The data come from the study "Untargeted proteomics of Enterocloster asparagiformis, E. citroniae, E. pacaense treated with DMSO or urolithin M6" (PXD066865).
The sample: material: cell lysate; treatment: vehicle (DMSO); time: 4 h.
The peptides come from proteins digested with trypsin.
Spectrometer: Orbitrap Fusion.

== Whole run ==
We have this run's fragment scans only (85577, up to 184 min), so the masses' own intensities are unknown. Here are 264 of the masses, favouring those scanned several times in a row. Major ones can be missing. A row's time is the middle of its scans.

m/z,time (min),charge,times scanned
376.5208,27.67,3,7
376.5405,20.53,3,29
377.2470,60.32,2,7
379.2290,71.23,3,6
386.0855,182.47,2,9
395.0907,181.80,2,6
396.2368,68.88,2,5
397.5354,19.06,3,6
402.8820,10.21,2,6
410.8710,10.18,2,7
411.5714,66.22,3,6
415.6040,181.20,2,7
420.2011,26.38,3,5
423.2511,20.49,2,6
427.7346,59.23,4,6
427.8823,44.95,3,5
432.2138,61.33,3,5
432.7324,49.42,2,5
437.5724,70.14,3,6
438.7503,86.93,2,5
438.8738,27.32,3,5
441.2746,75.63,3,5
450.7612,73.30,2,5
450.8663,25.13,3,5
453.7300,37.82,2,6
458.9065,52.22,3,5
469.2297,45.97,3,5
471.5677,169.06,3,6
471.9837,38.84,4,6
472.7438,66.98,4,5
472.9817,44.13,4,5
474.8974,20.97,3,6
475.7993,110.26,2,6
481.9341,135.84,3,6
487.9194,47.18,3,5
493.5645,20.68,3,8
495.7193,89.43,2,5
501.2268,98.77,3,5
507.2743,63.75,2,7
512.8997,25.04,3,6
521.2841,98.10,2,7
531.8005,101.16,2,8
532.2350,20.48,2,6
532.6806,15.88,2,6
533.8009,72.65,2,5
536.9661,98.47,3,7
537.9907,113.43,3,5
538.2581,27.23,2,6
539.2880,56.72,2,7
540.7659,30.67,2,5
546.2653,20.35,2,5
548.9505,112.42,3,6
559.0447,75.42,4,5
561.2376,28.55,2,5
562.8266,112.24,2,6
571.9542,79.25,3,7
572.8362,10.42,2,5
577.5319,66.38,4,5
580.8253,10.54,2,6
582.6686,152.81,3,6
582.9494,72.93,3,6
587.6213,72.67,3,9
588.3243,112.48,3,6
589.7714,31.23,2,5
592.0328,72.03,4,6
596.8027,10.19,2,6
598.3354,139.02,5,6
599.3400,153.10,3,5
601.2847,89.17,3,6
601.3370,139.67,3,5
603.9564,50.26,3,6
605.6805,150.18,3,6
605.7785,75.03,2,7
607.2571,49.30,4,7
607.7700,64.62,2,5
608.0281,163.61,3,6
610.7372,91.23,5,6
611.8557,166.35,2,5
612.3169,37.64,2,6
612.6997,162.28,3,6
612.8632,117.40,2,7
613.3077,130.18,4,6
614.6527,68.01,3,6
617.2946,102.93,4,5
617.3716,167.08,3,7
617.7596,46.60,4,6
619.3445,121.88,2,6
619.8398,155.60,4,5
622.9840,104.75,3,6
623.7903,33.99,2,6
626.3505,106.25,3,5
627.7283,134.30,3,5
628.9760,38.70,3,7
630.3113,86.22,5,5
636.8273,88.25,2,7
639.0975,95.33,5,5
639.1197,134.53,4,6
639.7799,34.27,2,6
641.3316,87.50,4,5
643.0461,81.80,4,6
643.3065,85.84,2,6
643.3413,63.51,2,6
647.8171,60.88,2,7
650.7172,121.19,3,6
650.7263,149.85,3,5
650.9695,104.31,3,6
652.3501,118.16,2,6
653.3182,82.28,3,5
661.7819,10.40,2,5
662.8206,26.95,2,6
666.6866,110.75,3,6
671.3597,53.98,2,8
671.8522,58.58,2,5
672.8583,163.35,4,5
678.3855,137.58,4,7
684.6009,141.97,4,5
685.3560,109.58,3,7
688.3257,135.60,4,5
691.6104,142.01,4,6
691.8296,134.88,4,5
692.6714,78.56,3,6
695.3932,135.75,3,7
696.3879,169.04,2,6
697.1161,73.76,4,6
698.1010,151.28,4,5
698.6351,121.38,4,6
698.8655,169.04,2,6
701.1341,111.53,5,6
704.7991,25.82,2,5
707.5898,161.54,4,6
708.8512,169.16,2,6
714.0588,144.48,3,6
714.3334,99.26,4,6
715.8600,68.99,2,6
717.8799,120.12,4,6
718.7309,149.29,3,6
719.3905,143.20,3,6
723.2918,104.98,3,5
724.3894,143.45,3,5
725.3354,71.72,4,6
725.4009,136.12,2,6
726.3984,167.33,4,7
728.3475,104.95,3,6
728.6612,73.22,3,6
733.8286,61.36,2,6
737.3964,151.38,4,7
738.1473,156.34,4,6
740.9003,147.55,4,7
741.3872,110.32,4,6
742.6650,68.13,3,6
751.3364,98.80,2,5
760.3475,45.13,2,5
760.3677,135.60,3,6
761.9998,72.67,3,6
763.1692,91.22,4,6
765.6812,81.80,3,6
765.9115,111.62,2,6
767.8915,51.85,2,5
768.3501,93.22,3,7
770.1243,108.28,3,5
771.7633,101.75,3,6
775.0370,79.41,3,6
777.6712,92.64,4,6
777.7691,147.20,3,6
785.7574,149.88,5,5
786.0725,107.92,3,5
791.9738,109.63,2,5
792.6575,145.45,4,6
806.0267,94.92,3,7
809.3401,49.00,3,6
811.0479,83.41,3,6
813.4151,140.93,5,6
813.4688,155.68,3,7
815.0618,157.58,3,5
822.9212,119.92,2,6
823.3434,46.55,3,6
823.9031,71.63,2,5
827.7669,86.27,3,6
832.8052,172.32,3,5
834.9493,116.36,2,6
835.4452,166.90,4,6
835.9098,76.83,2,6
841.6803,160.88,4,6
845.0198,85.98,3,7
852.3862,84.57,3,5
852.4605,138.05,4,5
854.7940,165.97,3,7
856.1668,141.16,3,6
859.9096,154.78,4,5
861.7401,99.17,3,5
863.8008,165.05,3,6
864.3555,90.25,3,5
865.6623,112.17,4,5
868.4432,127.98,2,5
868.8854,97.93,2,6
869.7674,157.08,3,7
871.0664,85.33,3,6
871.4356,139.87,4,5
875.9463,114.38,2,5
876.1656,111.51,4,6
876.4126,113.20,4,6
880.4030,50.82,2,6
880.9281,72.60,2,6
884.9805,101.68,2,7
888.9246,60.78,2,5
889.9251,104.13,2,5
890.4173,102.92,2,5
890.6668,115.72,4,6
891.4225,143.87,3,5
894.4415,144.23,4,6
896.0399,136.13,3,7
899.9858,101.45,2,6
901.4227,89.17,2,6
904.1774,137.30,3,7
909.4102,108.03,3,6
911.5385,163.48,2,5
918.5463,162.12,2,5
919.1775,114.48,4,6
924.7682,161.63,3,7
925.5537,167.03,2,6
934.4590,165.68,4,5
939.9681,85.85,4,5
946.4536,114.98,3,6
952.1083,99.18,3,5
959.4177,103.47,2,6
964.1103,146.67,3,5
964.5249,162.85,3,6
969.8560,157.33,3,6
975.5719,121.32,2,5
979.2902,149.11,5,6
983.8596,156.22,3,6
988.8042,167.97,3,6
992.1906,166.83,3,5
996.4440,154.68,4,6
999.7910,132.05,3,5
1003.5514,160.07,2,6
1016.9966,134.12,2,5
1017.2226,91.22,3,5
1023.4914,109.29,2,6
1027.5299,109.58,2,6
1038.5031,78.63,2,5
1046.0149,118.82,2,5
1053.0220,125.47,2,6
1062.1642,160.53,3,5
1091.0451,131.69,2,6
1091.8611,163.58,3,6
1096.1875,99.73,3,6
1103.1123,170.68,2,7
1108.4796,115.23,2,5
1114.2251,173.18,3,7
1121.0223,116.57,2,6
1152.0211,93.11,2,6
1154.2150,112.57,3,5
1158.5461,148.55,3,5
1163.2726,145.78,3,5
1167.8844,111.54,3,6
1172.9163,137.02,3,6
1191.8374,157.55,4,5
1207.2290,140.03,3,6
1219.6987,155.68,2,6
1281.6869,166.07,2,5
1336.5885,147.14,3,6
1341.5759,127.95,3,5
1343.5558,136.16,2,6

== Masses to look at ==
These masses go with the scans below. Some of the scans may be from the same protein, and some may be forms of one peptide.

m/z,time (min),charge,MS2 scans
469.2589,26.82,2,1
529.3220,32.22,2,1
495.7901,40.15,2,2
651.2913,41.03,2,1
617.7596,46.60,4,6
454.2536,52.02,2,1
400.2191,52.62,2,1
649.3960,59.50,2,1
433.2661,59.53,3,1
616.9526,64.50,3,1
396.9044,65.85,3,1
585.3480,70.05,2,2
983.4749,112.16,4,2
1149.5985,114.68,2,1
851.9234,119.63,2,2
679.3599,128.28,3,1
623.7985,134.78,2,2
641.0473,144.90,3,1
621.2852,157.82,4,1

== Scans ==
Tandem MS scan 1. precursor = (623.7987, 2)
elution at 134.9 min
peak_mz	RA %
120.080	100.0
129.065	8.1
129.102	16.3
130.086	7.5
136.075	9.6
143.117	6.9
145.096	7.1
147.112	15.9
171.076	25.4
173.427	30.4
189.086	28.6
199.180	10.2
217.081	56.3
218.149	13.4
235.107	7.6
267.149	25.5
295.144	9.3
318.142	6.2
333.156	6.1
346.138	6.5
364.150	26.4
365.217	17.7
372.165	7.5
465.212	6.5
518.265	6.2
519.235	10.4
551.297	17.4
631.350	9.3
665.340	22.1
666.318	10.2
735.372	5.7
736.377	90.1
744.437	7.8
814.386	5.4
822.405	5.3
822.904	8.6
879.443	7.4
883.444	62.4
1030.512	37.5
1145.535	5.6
Peak labels:
147.112 → y1 +K
218.149 → y2 +A
365.217 → y3 +F
551.297 → y4 +W
665.340 → y5 +N
736.377 → y6 +A
883.444 → y7 +F
1030.512 → y8 +F
1145.535 → y9 +D
217.081 → b2 +TD
364.150 → b3 +F
129.102 → y1-H2O
130.086 → y1-NH3
346.138 → b3-H2O
189.086 → a2
267.149 → internal-FF-CO
295.144 → internal-FF
333.156 → internal-FAN
372.165 → internal-ANW
519.235 → internal-FANW
120.080 → F immonium
Best hit: TDFFANWFAK
Conf.: almost certain, 99%
Protein: Protein translocase subunit SecY (secY, C0CVG7, [Clostridium] asparagiforme)

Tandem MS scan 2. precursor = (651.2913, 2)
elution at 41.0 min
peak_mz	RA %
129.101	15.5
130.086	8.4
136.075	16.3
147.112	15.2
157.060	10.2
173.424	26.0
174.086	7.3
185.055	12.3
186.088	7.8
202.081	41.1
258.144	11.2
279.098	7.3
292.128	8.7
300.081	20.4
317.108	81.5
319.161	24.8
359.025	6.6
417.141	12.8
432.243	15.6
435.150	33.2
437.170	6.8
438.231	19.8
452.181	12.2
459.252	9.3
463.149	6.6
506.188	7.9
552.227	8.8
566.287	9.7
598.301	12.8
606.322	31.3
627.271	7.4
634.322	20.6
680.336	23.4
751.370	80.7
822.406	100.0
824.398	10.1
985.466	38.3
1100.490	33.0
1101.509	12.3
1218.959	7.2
Peak labels:
147.112 → y1 +K
438.231 → y3 +YQ
566.287 → y4 +Q
680.336 → y5 +N
751.370 → y6 +A
822.406 → y7 +A
985.466 → y8 +Y
1100.490 → y9 +D
202.081 → b2 +SN
317.108 → b3 +D
129.101 → y1-H2O
130.086 → y1-NH3
258.144 → y2-NH3
185.055 → b2-NH3
300.081 → b3-NH3
463.149 → b4-NH3
174.086 → a2
186.088 → internal-AN
279.098 → internal-DY
292.128 → internal-QY
136.075 → Y immonium
Best hit: SNDYAANQYQK
Conf.: almost certain, 99%
Protein: DUF3829 domain-containing protein (WMQ36_19685, A0ABV1D9X8, Enterocloster hominis)

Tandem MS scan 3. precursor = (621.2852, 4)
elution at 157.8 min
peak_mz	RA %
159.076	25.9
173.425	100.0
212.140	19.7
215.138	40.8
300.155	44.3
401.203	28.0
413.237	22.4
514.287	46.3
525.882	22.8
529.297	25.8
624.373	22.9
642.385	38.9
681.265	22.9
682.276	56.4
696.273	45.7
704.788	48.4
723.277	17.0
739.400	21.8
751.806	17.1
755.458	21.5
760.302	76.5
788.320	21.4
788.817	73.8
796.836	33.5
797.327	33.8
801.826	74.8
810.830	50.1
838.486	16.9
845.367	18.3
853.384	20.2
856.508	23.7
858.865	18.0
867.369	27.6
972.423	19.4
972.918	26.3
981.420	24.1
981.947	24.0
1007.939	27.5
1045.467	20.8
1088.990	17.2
Peak labels: none made
Best hit: unidentified

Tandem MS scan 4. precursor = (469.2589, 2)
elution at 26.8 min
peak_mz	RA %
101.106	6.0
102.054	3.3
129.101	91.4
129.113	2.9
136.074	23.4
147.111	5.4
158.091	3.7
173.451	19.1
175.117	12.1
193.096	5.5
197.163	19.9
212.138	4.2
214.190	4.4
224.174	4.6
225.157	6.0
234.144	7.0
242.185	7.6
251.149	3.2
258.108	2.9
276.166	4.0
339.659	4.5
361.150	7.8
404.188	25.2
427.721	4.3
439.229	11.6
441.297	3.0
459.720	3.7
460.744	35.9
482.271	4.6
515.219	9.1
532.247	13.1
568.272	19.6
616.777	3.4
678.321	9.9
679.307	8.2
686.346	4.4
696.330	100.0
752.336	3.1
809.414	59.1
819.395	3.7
Peak labels:
175.117 → y1 +R
276.166 → y2 +T
439.229 → y3 +Y
568.272 → y4 +E
696.330 → y5 +Q
809.414 → y6 +I
242.185 → b2 +KI
158.091 → y1-NH3
678.321 → y5-H2O
679.307 → y5-NH3
224.174 → b2-H2O
225.157 → b2-NH3
101.106 → a1
214.190 → a2
460.744 → p-NH3(2+)
258.108 → internal-QE
102.054 → E immonium
129.113 → R immonium
136.074 → Y immonium
Best hit: KIQEYTR
Conf.: almost certain, 99%
Protein: Protein translocase subunit SecY (secY, C0CVG7, [Clostridium] asparagiforme)

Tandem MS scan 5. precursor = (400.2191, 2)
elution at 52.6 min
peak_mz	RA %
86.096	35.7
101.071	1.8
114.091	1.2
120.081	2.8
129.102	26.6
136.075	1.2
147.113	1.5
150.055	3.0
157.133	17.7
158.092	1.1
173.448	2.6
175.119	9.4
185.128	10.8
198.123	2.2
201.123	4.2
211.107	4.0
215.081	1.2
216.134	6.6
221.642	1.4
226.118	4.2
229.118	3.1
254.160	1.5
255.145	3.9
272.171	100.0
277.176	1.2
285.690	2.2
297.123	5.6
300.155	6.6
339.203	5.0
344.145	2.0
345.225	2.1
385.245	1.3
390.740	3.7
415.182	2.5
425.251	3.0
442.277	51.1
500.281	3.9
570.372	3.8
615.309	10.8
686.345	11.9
Peak labels:
175.119 → y1 +R
272.171 → y2 +P
500.281 → y4 +ID
615.309 → y5 +D
686.345 → y6 +A
185.128 → b2 +IA
300.155 → b3 +D
158.092 → y1-NH3
254.160 → y2-H2O
255.145 → y2-NH3
157.133 → a2
201.123 → internal-DI-CO
229.118 → internal-DI
344.145 → internal-DID
415.182 → internal-ADID
86.096 → L/I immonium
Best hit: IADIDPR
Conf.: almost certain, 99%
Protein: Xanthine dehydrogenase accessory factor (ABID13_000784, A0ABV2FT43, Enterocloster citroniae)

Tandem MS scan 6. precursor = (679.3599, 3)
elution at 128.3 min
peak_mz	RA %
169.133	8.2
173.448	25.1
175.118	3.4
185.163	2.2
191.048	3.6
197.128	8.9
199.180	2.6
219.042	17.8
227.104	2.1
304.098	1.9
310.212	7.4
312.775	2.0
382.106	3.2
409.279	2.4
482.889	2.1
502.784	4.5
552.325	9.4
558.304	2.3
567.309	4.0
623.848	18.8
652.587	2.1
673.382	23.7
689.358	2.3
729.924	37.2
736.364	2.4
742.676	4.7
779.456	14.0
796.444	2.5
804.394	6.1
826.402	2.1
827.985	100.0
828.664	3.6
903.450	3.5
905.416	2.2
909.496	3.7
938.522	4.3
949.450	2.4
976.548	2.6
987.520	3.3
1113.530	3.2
Peak labels:
175.118 → y1 +R
502.784 → y9(2+)
567.309 → y10(2+) +E
623.848 → y11(2+) +L
673.382 → y12(2+) +V
729.924 → y13(2+) +L
779.456 → y14(2+) +V
827.985 → y15(2+) +P
552.325 → y15(3+)
219.042 → b2 +C[+58.0055]G
382.106 → b3 +Y
558.304 → y10-H2O(2+)
191.048 → a2
169.133 → internal-PV-CO
197.128 → internal-PV
310.212 → internal-PVL
409.279 → internal-PVLV
Best hit: C[+58.0055]GYPVLVLETGFPSAIRR
Conf.: highly likely, 90%
Protein: Xanthine dehydrogenase accessory factor (ABID13_000784, A0ABV2FT43, Enterocloster citroniae)

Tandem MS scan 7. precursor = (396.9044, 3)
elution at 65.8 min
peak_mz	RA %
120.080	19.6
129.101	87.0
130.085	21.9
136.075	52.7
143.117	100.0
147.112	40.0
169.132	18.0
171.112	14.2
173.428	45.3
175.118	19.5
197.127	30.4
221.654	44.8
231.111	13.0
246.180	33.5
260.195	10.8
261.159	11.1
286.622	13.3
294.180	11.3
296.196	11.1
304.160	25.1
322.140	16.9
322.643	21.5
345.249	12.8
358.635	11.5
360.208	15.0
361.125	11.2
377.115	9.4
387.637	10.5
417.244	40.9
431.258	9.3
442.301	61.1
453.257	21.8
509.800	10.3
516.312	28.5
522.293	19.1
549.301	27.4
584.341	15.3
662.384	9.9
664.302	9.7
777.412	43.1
Peak labels:
147.112 → y1 +K
246.180 → y2 +V
345.249 → y3 +V
442.301 → y4 +P
221.654 → y4(2+)
662.384 → y6 +GY
777.412 → y7 +D
453.257 → y8(2+) +K
509.800 → y9(2+) +I
171.112 → b2 +GI
584.341 → b6
129.101 → y1-H2O
130.085 → y1-NH3
143.117 → a2
169.132 → internal-PV-CO
197.127 → internal-PV
296.196 → internal-PVV
136.075 → Y immonium
Best hit: GIIKDGYPVVK
Conf.: almost certain, 99%
Protein: Xanthine dehydrogenase accessory factor (ABID13_000784, A0ABV2FT43, Enterocloster citroniae)

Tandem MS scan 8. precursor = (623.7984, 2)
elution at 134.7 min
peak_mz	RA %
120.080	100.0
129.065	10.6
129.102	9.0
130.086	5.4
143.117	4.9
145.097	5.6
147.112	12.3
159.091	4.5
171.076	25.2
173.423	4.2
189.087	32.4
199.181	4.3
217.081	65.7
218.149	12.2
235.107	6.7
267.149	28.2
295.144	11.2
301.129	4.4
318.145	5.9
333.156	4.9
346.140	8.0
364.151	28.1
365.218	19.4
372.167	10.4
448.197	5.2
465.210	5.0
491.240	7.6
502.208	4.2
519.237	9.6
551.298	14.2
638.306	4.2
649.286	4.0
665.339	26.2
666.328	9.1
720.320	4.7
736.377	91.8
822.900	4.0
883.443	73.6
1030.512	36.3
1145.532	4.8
The same precursor as scan 1 and at about the same time. The peaks in common include that scan's y2, y3, y4, y5, y6, y7, y8 and y9.
Peak labels:
147.112 → y1 +K
218.149 → y2 +A
365.218 → y3 +F
551.298 → y4 +W
665.339 → y5 +N
736.377 → y6 +A
883.443 → y7 +F
1030.512 → y8 +F
1145.532 → y9 +D
217.081 → b2 +TD
364.151 → b3 +F
129.102 → y1-H2O
130.086 → y1-NH3
346.140 → b3-H2O
189.087 → a2
267.149 → internal-FF-CO
295.144 → internal-FF
301.129 → internal-NW
333.156 → internal-FAN
372.167 → internal-ANW
448.197 → internal-NWF
519.237 → internal-FANW
120.080 → F immonium
159.091 → W immonium
Best hit: TDFFANWFAK
Conf.: almost certain, 99%
Protein: Protein translocase subunit SecY (secY, C0CVG7, [Clostridium] asparagiforme)

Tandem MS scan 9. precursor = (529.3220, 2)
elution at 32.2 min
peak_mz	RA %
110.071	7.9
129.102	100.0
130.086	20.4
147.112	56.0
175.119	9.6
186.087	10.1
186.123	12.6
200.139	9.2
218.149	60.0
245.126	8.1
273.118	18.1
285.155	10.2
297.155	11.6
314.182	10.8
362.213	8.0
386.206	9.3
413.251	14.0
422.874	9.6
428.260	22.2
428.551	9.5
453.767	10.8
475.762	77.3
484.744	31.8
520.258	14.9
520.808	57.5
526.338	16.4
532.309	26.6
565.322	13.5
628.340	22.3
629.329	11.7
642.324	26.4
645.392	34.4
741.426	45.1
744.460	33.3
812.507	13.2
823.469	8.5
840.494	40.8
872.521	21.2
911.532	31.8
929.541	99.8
Peak labels:
147.112 → y1 +K
218.149 → y2 +A
532.309 → y5 +TNV
645.392 → y6 +I
744.460 → y7 +V
872.521 → y8 +Q
929.541 → y9 +G
186.123 → b2 +KG
314.182 → b3 +Q
413.251 → b4 +V
526.338 → b5 +I
741.426 → b7 +TN
840.494 → b8 +V
911.532 → b9 +A
129.102 → y1-H2O
130.086 → y1-NH3
200.139 → y2-H2O
297.155 → b3-NH3
362.213 → b7-H2O(2+)
823.469 → b8-NH3
520.808 → p-NH3(2+)
186.087 → internal-GQ
285.155 → internal-GQV
386.206 → internal-TNVA
Best hit: KGQVITNVAK
Conf.: almost certain, 99%
Protein: Glycerol-3-phosphate dehydrogenase [NAD(P)+] (gpsA, A0A3E2VGV2, Enterocloster citroniae)

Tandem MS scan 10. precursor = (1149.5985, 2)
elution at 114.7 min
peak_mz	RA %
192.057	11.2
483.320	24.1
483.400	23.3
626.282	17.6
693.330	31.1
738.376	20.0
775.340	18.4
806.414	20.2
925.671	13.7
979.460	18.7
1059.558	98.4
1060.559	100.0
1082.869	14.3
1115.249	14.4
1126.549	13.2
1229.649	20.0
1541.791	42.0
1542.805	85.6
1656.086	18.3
Peak labels:
693.330 → y7
806.414 → y8 +I
1059.558 → y11 +PGV
1229.649 → y13 +GI
1541.791 → y16 +PNT
738.376 → b8-H2O
1060.559 → y11 M+1
1542.805 → y16 M+1
Best hit: IIGNGTAEPNTGIPGVIGGFGAER isolated at M+1
Conf.: about even, 60%
Protein: Xanthine dehydrogenase accessory factor (ABID13_000784, A0ABV2FT43, Enterocloster citroniae), if the peptide is right

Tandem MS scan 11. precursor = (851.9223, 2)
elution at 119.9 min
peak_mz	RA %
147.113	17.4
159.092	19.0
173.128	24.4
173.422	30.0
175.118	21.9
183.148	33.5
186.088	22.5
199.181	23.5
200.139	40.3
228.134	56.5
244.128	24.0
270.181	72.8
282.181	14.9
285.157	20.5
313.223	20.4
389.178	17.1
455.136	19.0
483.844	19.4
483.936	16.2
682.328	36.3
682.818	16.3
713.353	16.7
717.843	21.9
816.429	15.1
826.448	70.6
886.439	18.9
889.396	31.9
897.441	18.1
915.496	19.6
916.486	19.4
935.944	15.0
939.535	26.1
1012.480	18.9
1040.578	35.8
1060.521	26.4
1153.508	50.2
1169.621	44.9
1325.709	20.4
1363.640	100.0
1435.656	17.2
Peak labels: none made
Best hit: not identified

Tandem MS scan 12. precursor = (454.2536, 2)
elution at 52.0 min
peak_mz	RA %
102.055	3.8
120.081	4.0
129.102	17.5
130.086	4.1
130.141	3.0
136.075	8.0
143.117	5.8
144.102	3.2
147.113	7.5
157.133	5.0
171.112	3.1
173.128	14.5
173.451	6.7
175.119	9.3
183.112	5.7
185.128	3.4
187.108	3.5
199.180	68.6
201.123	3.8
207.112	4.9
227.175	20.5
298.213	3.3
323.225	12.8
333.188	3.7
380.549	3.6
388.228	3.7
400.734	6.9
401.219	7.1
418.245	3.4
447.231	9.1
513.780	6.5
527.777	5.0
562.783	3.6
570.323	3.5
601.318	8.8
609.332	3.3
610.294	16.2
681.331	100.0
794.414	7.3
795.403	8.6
Peak labels:
175.119 → y1 +R
333.188 → y3 +AS
447.231 → y4 +N
610.294 → y5 +Y
681.331 → y6 +A
794.414 → y7 +I
227.175 → b2 +LI
298.213 → b3 +A
199.180 → a2
157.133 → internal-IA-CO
185.128 → internal-IA
136.075 → Y immonium
Best hit: LIAYNASR
Conf.: almost certain, 99%
Protein: DUF3829 domain-containing protein (WMQ36_19685, A0ABV1D9X8, Enterocloster hominis)

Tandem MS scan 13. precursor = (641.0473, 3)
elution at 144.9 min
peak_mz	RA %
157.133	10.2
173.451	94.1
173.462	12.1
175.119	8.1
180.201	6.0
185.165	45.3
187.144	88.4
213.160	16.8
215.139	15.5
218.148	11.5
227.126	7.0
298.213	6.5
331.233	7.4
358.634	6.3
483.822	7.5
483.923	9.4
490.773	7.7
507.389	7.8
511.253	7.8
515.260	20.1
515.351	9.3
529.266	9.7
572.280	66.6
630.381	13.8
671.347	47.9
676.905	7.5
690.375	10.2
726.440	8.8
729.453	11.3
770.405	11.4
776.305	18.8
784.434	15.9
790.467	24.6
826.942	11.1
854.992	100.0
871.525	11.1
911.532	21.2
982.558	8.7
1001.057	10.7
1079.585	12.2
Peak labels:
218.148 → y2 +AK
331.233 → y3 +L
515.351 → y5 +AI
630.381 → y6 +D
729.453 → y7 +V
676.905 → y12(2+)
726.440 → y13(2+) +V
790.467 → y14(2+) +Q
854.992 → y15(2+) +E
911.532 → y16(2+) +L
213.160 → b2 +VL
185.165 → a2
298.213 → internal-AIL
Best hit: VLEQVRPWALVDAILAK
Conf.: almost certain, 99%
Protein: Xanthine dehydrogenase accessory factor (ABID13_000784, A0ABV2FT43, Enterocloster citroniae)

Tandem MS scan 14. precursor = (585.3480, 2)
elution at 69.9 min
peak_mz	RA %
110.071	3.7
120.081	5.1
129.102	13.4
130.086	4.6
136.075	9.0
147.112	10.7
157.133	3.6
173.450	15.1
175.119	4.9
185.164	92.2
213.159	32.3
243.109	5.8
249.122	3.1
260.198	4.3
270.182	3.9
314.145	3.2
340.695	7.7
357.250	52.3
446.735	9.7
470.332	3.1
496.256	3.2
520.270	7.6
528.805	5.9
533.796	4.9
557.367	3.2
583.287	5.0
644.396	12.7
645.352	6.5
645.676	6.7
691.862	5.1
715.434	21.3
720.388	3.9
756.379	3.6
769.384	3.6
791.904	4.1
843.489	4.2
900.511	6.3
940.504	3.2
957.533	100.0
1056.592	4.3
Peak labels:
147.112 → y1 +K
260.198 → y2 +L
357.250 → y3 +P
470.332 → y4 +I
557.367 → y5 +S
644.396 → y6 +S
715.434 → y7 +A
843.489 → y8 +Q
900.511 → y9 +G
957.533 → y10 +G
1056.592 → y11 +V
528.805 → y11(2+)
213.159 → b2 +LV
270.182 → b3 +G
129.102 → y1-H2O
130.086 → y1-NH3
940.504 → y10-NH3
185.164 → a2
243.109 → internal-GGQ
314.145 → internal-GGQA
Best hit: LVGGQASSIPLK
Conf.: almost certain, 99%
Protein: Protein translocase subunit SecY (secY, C0CVG7, [Clostridium] asparagiforme)

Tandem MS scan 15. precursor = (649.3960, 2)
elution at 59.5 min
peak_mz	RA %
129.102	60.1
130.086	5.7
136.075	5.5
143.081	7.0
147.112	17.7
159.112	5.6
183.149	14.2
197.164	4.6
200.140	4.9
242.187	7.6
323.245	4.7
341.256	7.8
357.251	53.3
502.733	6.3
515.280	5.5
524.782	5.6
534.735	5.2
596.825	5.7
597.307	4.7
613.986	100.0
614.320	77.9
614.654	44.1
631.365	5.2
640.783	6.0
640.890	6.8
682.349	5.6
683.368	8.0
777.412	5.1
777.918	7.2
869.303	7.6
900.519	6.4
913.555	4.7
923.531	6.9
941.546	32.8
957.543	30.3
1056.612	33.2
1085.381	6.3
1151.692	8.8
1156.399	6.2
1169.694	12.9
Compared with scan 14, this peptide measures about 128.10 Da heavier. Shared peaks include scan 14's y1, y3, y9, y10 and y11. Moved by the same mass: that scan's b2 to 341.256 (b3 here).
Peak labels:
147.112 → y1 +K
357.251 → y3 +PL
900.519 → y9
957.543 → y10 +G
1056.612 → y11 +V
1169.694 → y12 +L
242.187 → b2 +KL
341.256 → b3 +V
941.546 → b10
1151.692 → b12 +PL
129.102 → y1-H2O
130.086 → y1-NH3
323.245 → b3-H2O
923.531 → b10-H2O
913.555 → a10
640.890 → p-NH3(2+)
Best hit: KLVGGQASSIPLK
Conf.: almost certain, 99%
Protein: Protein translocase subunit SecY (secY, C0CVG7, [Clostridium] asparagiforme)

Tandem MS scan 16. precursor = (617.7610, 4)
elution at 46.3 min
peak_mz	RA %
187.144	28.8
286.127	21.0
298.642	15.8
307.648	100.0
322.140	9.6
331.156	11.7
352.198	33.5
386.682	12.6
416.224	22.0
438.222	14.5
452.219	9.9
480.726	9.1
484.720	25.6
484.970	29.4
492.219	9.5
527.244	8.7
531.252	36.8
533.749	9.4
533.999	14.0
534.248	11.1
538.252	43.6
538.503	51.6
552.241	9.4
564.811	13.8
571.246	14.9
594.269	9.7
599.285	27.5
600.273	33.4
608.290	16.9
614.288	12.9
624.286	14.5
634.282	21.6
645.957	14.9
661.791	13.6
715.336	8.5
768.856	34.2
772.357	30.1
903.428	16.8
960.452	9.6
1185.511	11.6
Peak labels: none made
Best hit: not identified

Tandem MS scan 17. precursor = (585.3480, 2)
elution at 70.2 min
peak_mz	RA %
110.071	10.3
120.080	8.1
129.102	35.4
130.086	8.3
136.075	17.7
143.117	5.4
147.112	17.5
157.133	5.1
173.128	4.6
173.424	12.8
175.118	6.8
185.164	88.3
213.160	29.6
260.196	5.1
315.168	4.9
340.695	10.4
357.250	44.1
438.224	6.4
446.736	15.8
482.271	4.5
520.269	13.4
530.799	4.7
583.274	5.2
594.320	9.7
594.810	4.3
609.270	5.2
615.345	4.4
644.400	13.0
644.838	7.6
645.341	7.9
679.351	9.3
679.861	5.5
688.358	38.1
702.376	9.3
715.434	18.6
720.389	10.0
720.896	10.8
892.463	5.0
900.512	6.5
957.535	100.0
The same precursor as scan 14 and at about the same time. Recurring here: that scan's b2, y1, y2, y3, y6, y7, y9 and y10.
Peak labels:
147.112 → y1 +K
260.196 → y2 +L
357.250 → y3 +P
644.400 → y6 +SSI
715.434 → y7 +A
900.512 → y9 +GQ
957.535 → y10 +G
213.160 → b2 +LV
129.102 → y1-H2O
130.086 → y1-NH3
185.164 → a2
Best hit: LVGGQASSIPLK
Conf.: almost certain, 99%
Protein: Protein translocase subunit SecY (secY, C0CVG7, [Clostridium] asparagiforme)

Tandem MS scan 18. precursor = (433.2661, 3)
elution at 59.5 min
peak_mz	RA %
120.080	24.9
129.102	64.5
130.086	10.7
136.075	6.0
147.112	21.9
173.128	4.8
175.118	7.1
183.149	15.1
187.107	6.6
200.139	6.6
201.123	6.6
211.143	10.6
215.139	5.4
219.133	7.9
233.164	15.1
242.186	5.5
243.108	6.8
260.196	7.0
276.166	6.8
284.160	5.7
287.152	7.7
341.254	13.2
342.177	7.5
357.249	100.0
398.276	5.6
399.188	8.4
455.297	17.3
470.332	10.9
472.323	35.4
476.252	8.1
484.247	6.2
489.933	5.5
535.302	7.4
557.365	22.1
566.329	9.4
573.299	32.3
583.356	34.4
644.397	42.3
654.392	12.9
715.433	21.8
The same neutral mass as scan 15, in a different charge state and at about the same time. Shared peaks include that scan's b2, b3, y1 and y3.
Peak labels:
147.112 → y1 +K
260.196 → y2 +L
357.249 → y3 +P
470.332 → y4 +I
557.365 → y5 +S
644.397 → y6 +S
715.433 → y7 +A
242.186 → b2 +KL
341.254 → b3 +V
398.276 → b4 +G
455.297 → b5 +G
583.356 → b6 +Q
654.392 → b7 +A
129.102 → y1-H2O
130.086 → y1-NH3
566.329 → b6-NH3
173.128 → internal-SI-CO
183.149 → internal-IP-CO
201.123 → internal-SI
211.143 → internal-IP
243.108 → internal-GGQ
342.177 → internal-VGGQ
Best hit: KLVGGQASSIPLK
Conf.: almost certain, 99%
Protein: Protein translocase subunit SecY (secY, C0CVG7, [Clostridium] asparagiforme)

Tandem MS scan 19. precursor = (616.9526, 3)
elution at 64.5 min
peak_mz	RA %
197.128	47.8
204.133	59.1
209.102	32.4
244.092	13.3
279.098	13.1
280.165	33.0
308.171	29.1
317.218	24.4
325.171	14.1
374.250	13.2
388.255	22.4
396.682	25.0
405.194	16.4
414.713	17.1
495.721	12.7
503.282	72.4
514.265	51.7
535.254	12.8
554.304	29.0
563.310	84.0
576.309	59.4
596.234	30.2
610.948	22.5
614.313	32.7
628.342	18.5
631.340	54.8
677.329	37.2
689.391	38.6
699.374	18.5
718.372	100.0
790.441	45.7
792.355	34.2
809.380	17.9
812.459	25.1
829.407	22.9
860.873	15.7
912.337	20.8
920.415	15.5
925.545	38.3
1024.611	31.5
Peak labels:
374.250 → y3 +KAR
576.309 → y5 +SD
689.391 → y6 +I
790.441 → y7 +T
860.873 → y14(2+)
912.337 → b7
610.948 → p-H2O(3+)
Best hit: KSEYENC[+58.0055]FTISDKAR
Conf.: highly likely, 90%
Protein: Xanthine dehydrogenase accessory factor (ABID13_000784, A0ABV2FT43, Enterocloster citroniae)

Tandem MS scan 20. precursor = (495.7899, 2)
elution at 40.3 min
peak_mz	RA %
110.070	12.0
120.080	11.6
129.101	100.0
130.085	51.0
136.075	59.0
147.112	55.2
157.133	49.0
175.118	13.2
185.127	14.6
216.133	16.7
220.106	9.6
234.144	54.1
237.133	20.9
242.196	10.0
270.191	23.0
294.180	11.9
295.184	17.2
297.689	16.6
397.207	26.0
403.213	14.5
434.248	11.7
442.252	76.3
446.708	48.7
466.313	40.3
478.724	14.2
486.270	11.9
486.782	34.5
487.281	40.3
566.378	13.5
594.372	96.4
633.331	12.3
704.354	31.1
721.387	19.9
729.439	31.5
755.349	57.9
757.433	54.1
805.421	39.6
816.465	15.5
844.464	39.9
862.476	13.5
Peak labels:
147.112 → y1 +K
234.144 → y2 +S
397.207 → y3 +Y
721.387 → y6 +PVQ
270.191 → b2 +RI
466.313 → b4 +PV
594.372 → b5 +Q
297.689 → b5(2+)
757.433 → b6 +Y
844.464 → b7 +S
129.101 → y1-H2O
130.085 → y1-NH3
216.133 → y2-H2O
704.354 → y6-NH3
816.465 → y7-H2O
242.196 → a2
566.378 → a5
729.439 → a6
486.782 → p-H2O(2+)
487.281 → p-NH3(2+)
136.075 → Y immonium
Best hit: RIPVQYSK
Conf.: almost certain, 99%
Protein: Protein translocase subunit SecY (secY, C0CVG7, [Clostridium] asparagiforme)

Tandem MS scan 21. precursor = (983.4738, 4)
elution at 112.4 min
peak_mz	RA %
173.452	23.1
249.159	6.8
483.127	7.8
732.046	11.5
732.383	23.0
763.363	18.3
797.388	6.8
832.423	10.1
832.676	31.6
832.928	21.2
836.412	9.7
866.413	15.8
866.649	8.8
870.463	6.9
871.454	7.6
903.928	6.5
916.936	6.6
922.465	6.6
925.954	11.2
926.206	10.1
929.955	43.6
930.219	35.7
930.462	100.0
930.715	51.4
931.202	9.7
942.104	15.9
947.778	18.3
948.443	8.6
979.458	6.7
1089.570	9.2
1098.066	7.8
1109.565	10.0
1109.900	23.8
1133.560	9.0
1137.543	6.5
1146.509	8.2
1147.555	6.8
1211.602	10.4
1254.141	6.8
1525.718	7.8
Peak labels: none made
Best hit: unknown

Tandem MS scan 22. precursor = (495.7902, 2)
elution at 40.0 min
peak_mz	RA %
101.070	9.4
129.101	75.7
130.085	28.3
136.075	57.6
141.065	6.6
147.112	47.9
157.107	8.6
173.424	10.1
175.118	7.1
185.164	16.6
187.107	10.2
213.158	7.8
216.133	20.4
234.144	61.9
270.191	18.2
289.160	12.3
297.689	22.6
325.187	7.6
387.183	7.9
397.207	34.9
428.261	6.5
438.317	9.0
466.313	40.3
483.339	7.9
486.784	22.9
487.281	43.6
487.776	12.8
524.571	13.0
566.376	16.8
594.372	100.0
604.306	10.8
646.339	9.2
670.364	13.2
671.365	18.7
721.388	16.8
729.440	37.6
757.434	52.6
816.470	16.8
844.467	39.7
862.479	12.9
The same precursor as scan 20 and at about the same time. The peaks in common include scan 20's b5, b5(2+), b6, b7, y1, y2, y3 and y6.
Peak labels:
147.112 → y1 +K
234.144 → y2 +S
397.207 → y3 +Y
721.388 → y6 +PVQ
270.191 → b2 +RI
466.313 → b4 +PV
594.372 → b5 +Q
297.689 → b5(2+)
757.434 → b6 +Y
844.467 → b7 +S
129.101 → y1-H2O
130.085 → y1-NH3
216.133 → y2-H2O
816.470 → y7-H2O
438.317 → a4
566.376 → a5
729.440 → a6
486.784 → p-H2O(2+)
487.281 → p-NH3(2+)
325.187 → internal-PVQ
101.070 → Q immonium
136.075 → Y immonium
Best hit: RIPVQYSK
Conf.: almost certain, 99%
Protein: Protein translocase subunit SecY (secY, C0CVG7, [Clostridium] asparagiforme)

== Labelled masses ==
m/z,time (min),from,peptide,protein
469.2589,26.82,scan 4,KIQEYTR,secY
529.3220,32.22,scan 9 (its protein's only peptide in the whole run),KGQVITNVAK,gpsA (rests on one peptide)
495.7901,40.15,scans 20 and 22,RIPVQYSK,secY
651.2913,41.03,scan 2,SNDYAANQYQK,DUF3829 domain-containing protein (A0ABV1D9X8)
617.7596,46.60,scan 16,no label,-
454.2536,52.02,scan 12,LIAYNASR,DUF3829 domain-containing protein (A0ABV1D9X8)
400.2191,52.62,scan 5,IADIDPR,Xanthine dehydrogenase accessory factor (A0ABV2FT43)
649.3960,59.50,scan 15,KLVGGQASSIPLK,secY
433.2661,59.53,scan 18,KLVGGQASSIPLK,secY
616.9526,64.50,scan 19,KSEYENC[+58.0055]FTISDKAR,Xanthine dehydrogenase accessory factor (A0ABV2FT43)
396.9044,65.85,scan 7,GIIKDGYPVVK,Xanthine dehydrogenase accessory factor (A0ABV2FT43)
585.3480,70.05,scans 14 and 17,LVGGQASSIPLK,secY
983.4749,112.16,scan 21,no label,-
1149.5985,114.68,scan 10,IIGNGTAEPNTGIPGVIGGFGAER isolated at M+1 (uncertain),"Xanthine dehydrogenase accessory factor (A0ABV2FT43), if the peptide is right"
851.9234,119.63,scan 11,no label,-
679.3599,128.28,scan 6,C[+58.0055]GYPVLVLETGFPSAIRR,Xanthine dehydrogenase accessory factor (A0ABV2FT43)
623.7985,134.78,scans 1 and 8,TDFFANWFAK,secY
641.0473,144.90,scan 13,VLEQVRPWALVDAILAK,Xanthine dehydrogenase accessory factor (A0ABV2FT43)
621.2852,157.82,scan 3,no label,-

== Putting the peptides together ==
- Scans 1, 4, 8, 14, 15, 17, 18, 20 and 22: 5 peptides of Protein translocase subunit SecY (secY, C0CVG7, [Clostridium] asparagiforme). These scans cover residues 41-50, 110-116, 237-244 and 250-262 of its 438 residues.
- Scans 2 and 12: 2 peptides of DUF3829 domain-containing protein (WMQ36_19685, A0ABV1D9X8, Enterocloster hominis). These scans cover residues 163-173 and 220-227 of its 347 residues.
- Scans 5, 6, 7, 13 and 19: 5 peptides of Xanthine dehydrogenase accessory factor (ABID13_000784, A0ABV2FT43, Enterocloster citroniae). These scans cover residues 29-46, 94-110, 222-232 and 236-257 of its 276 residues. Scan 10 may belong here too.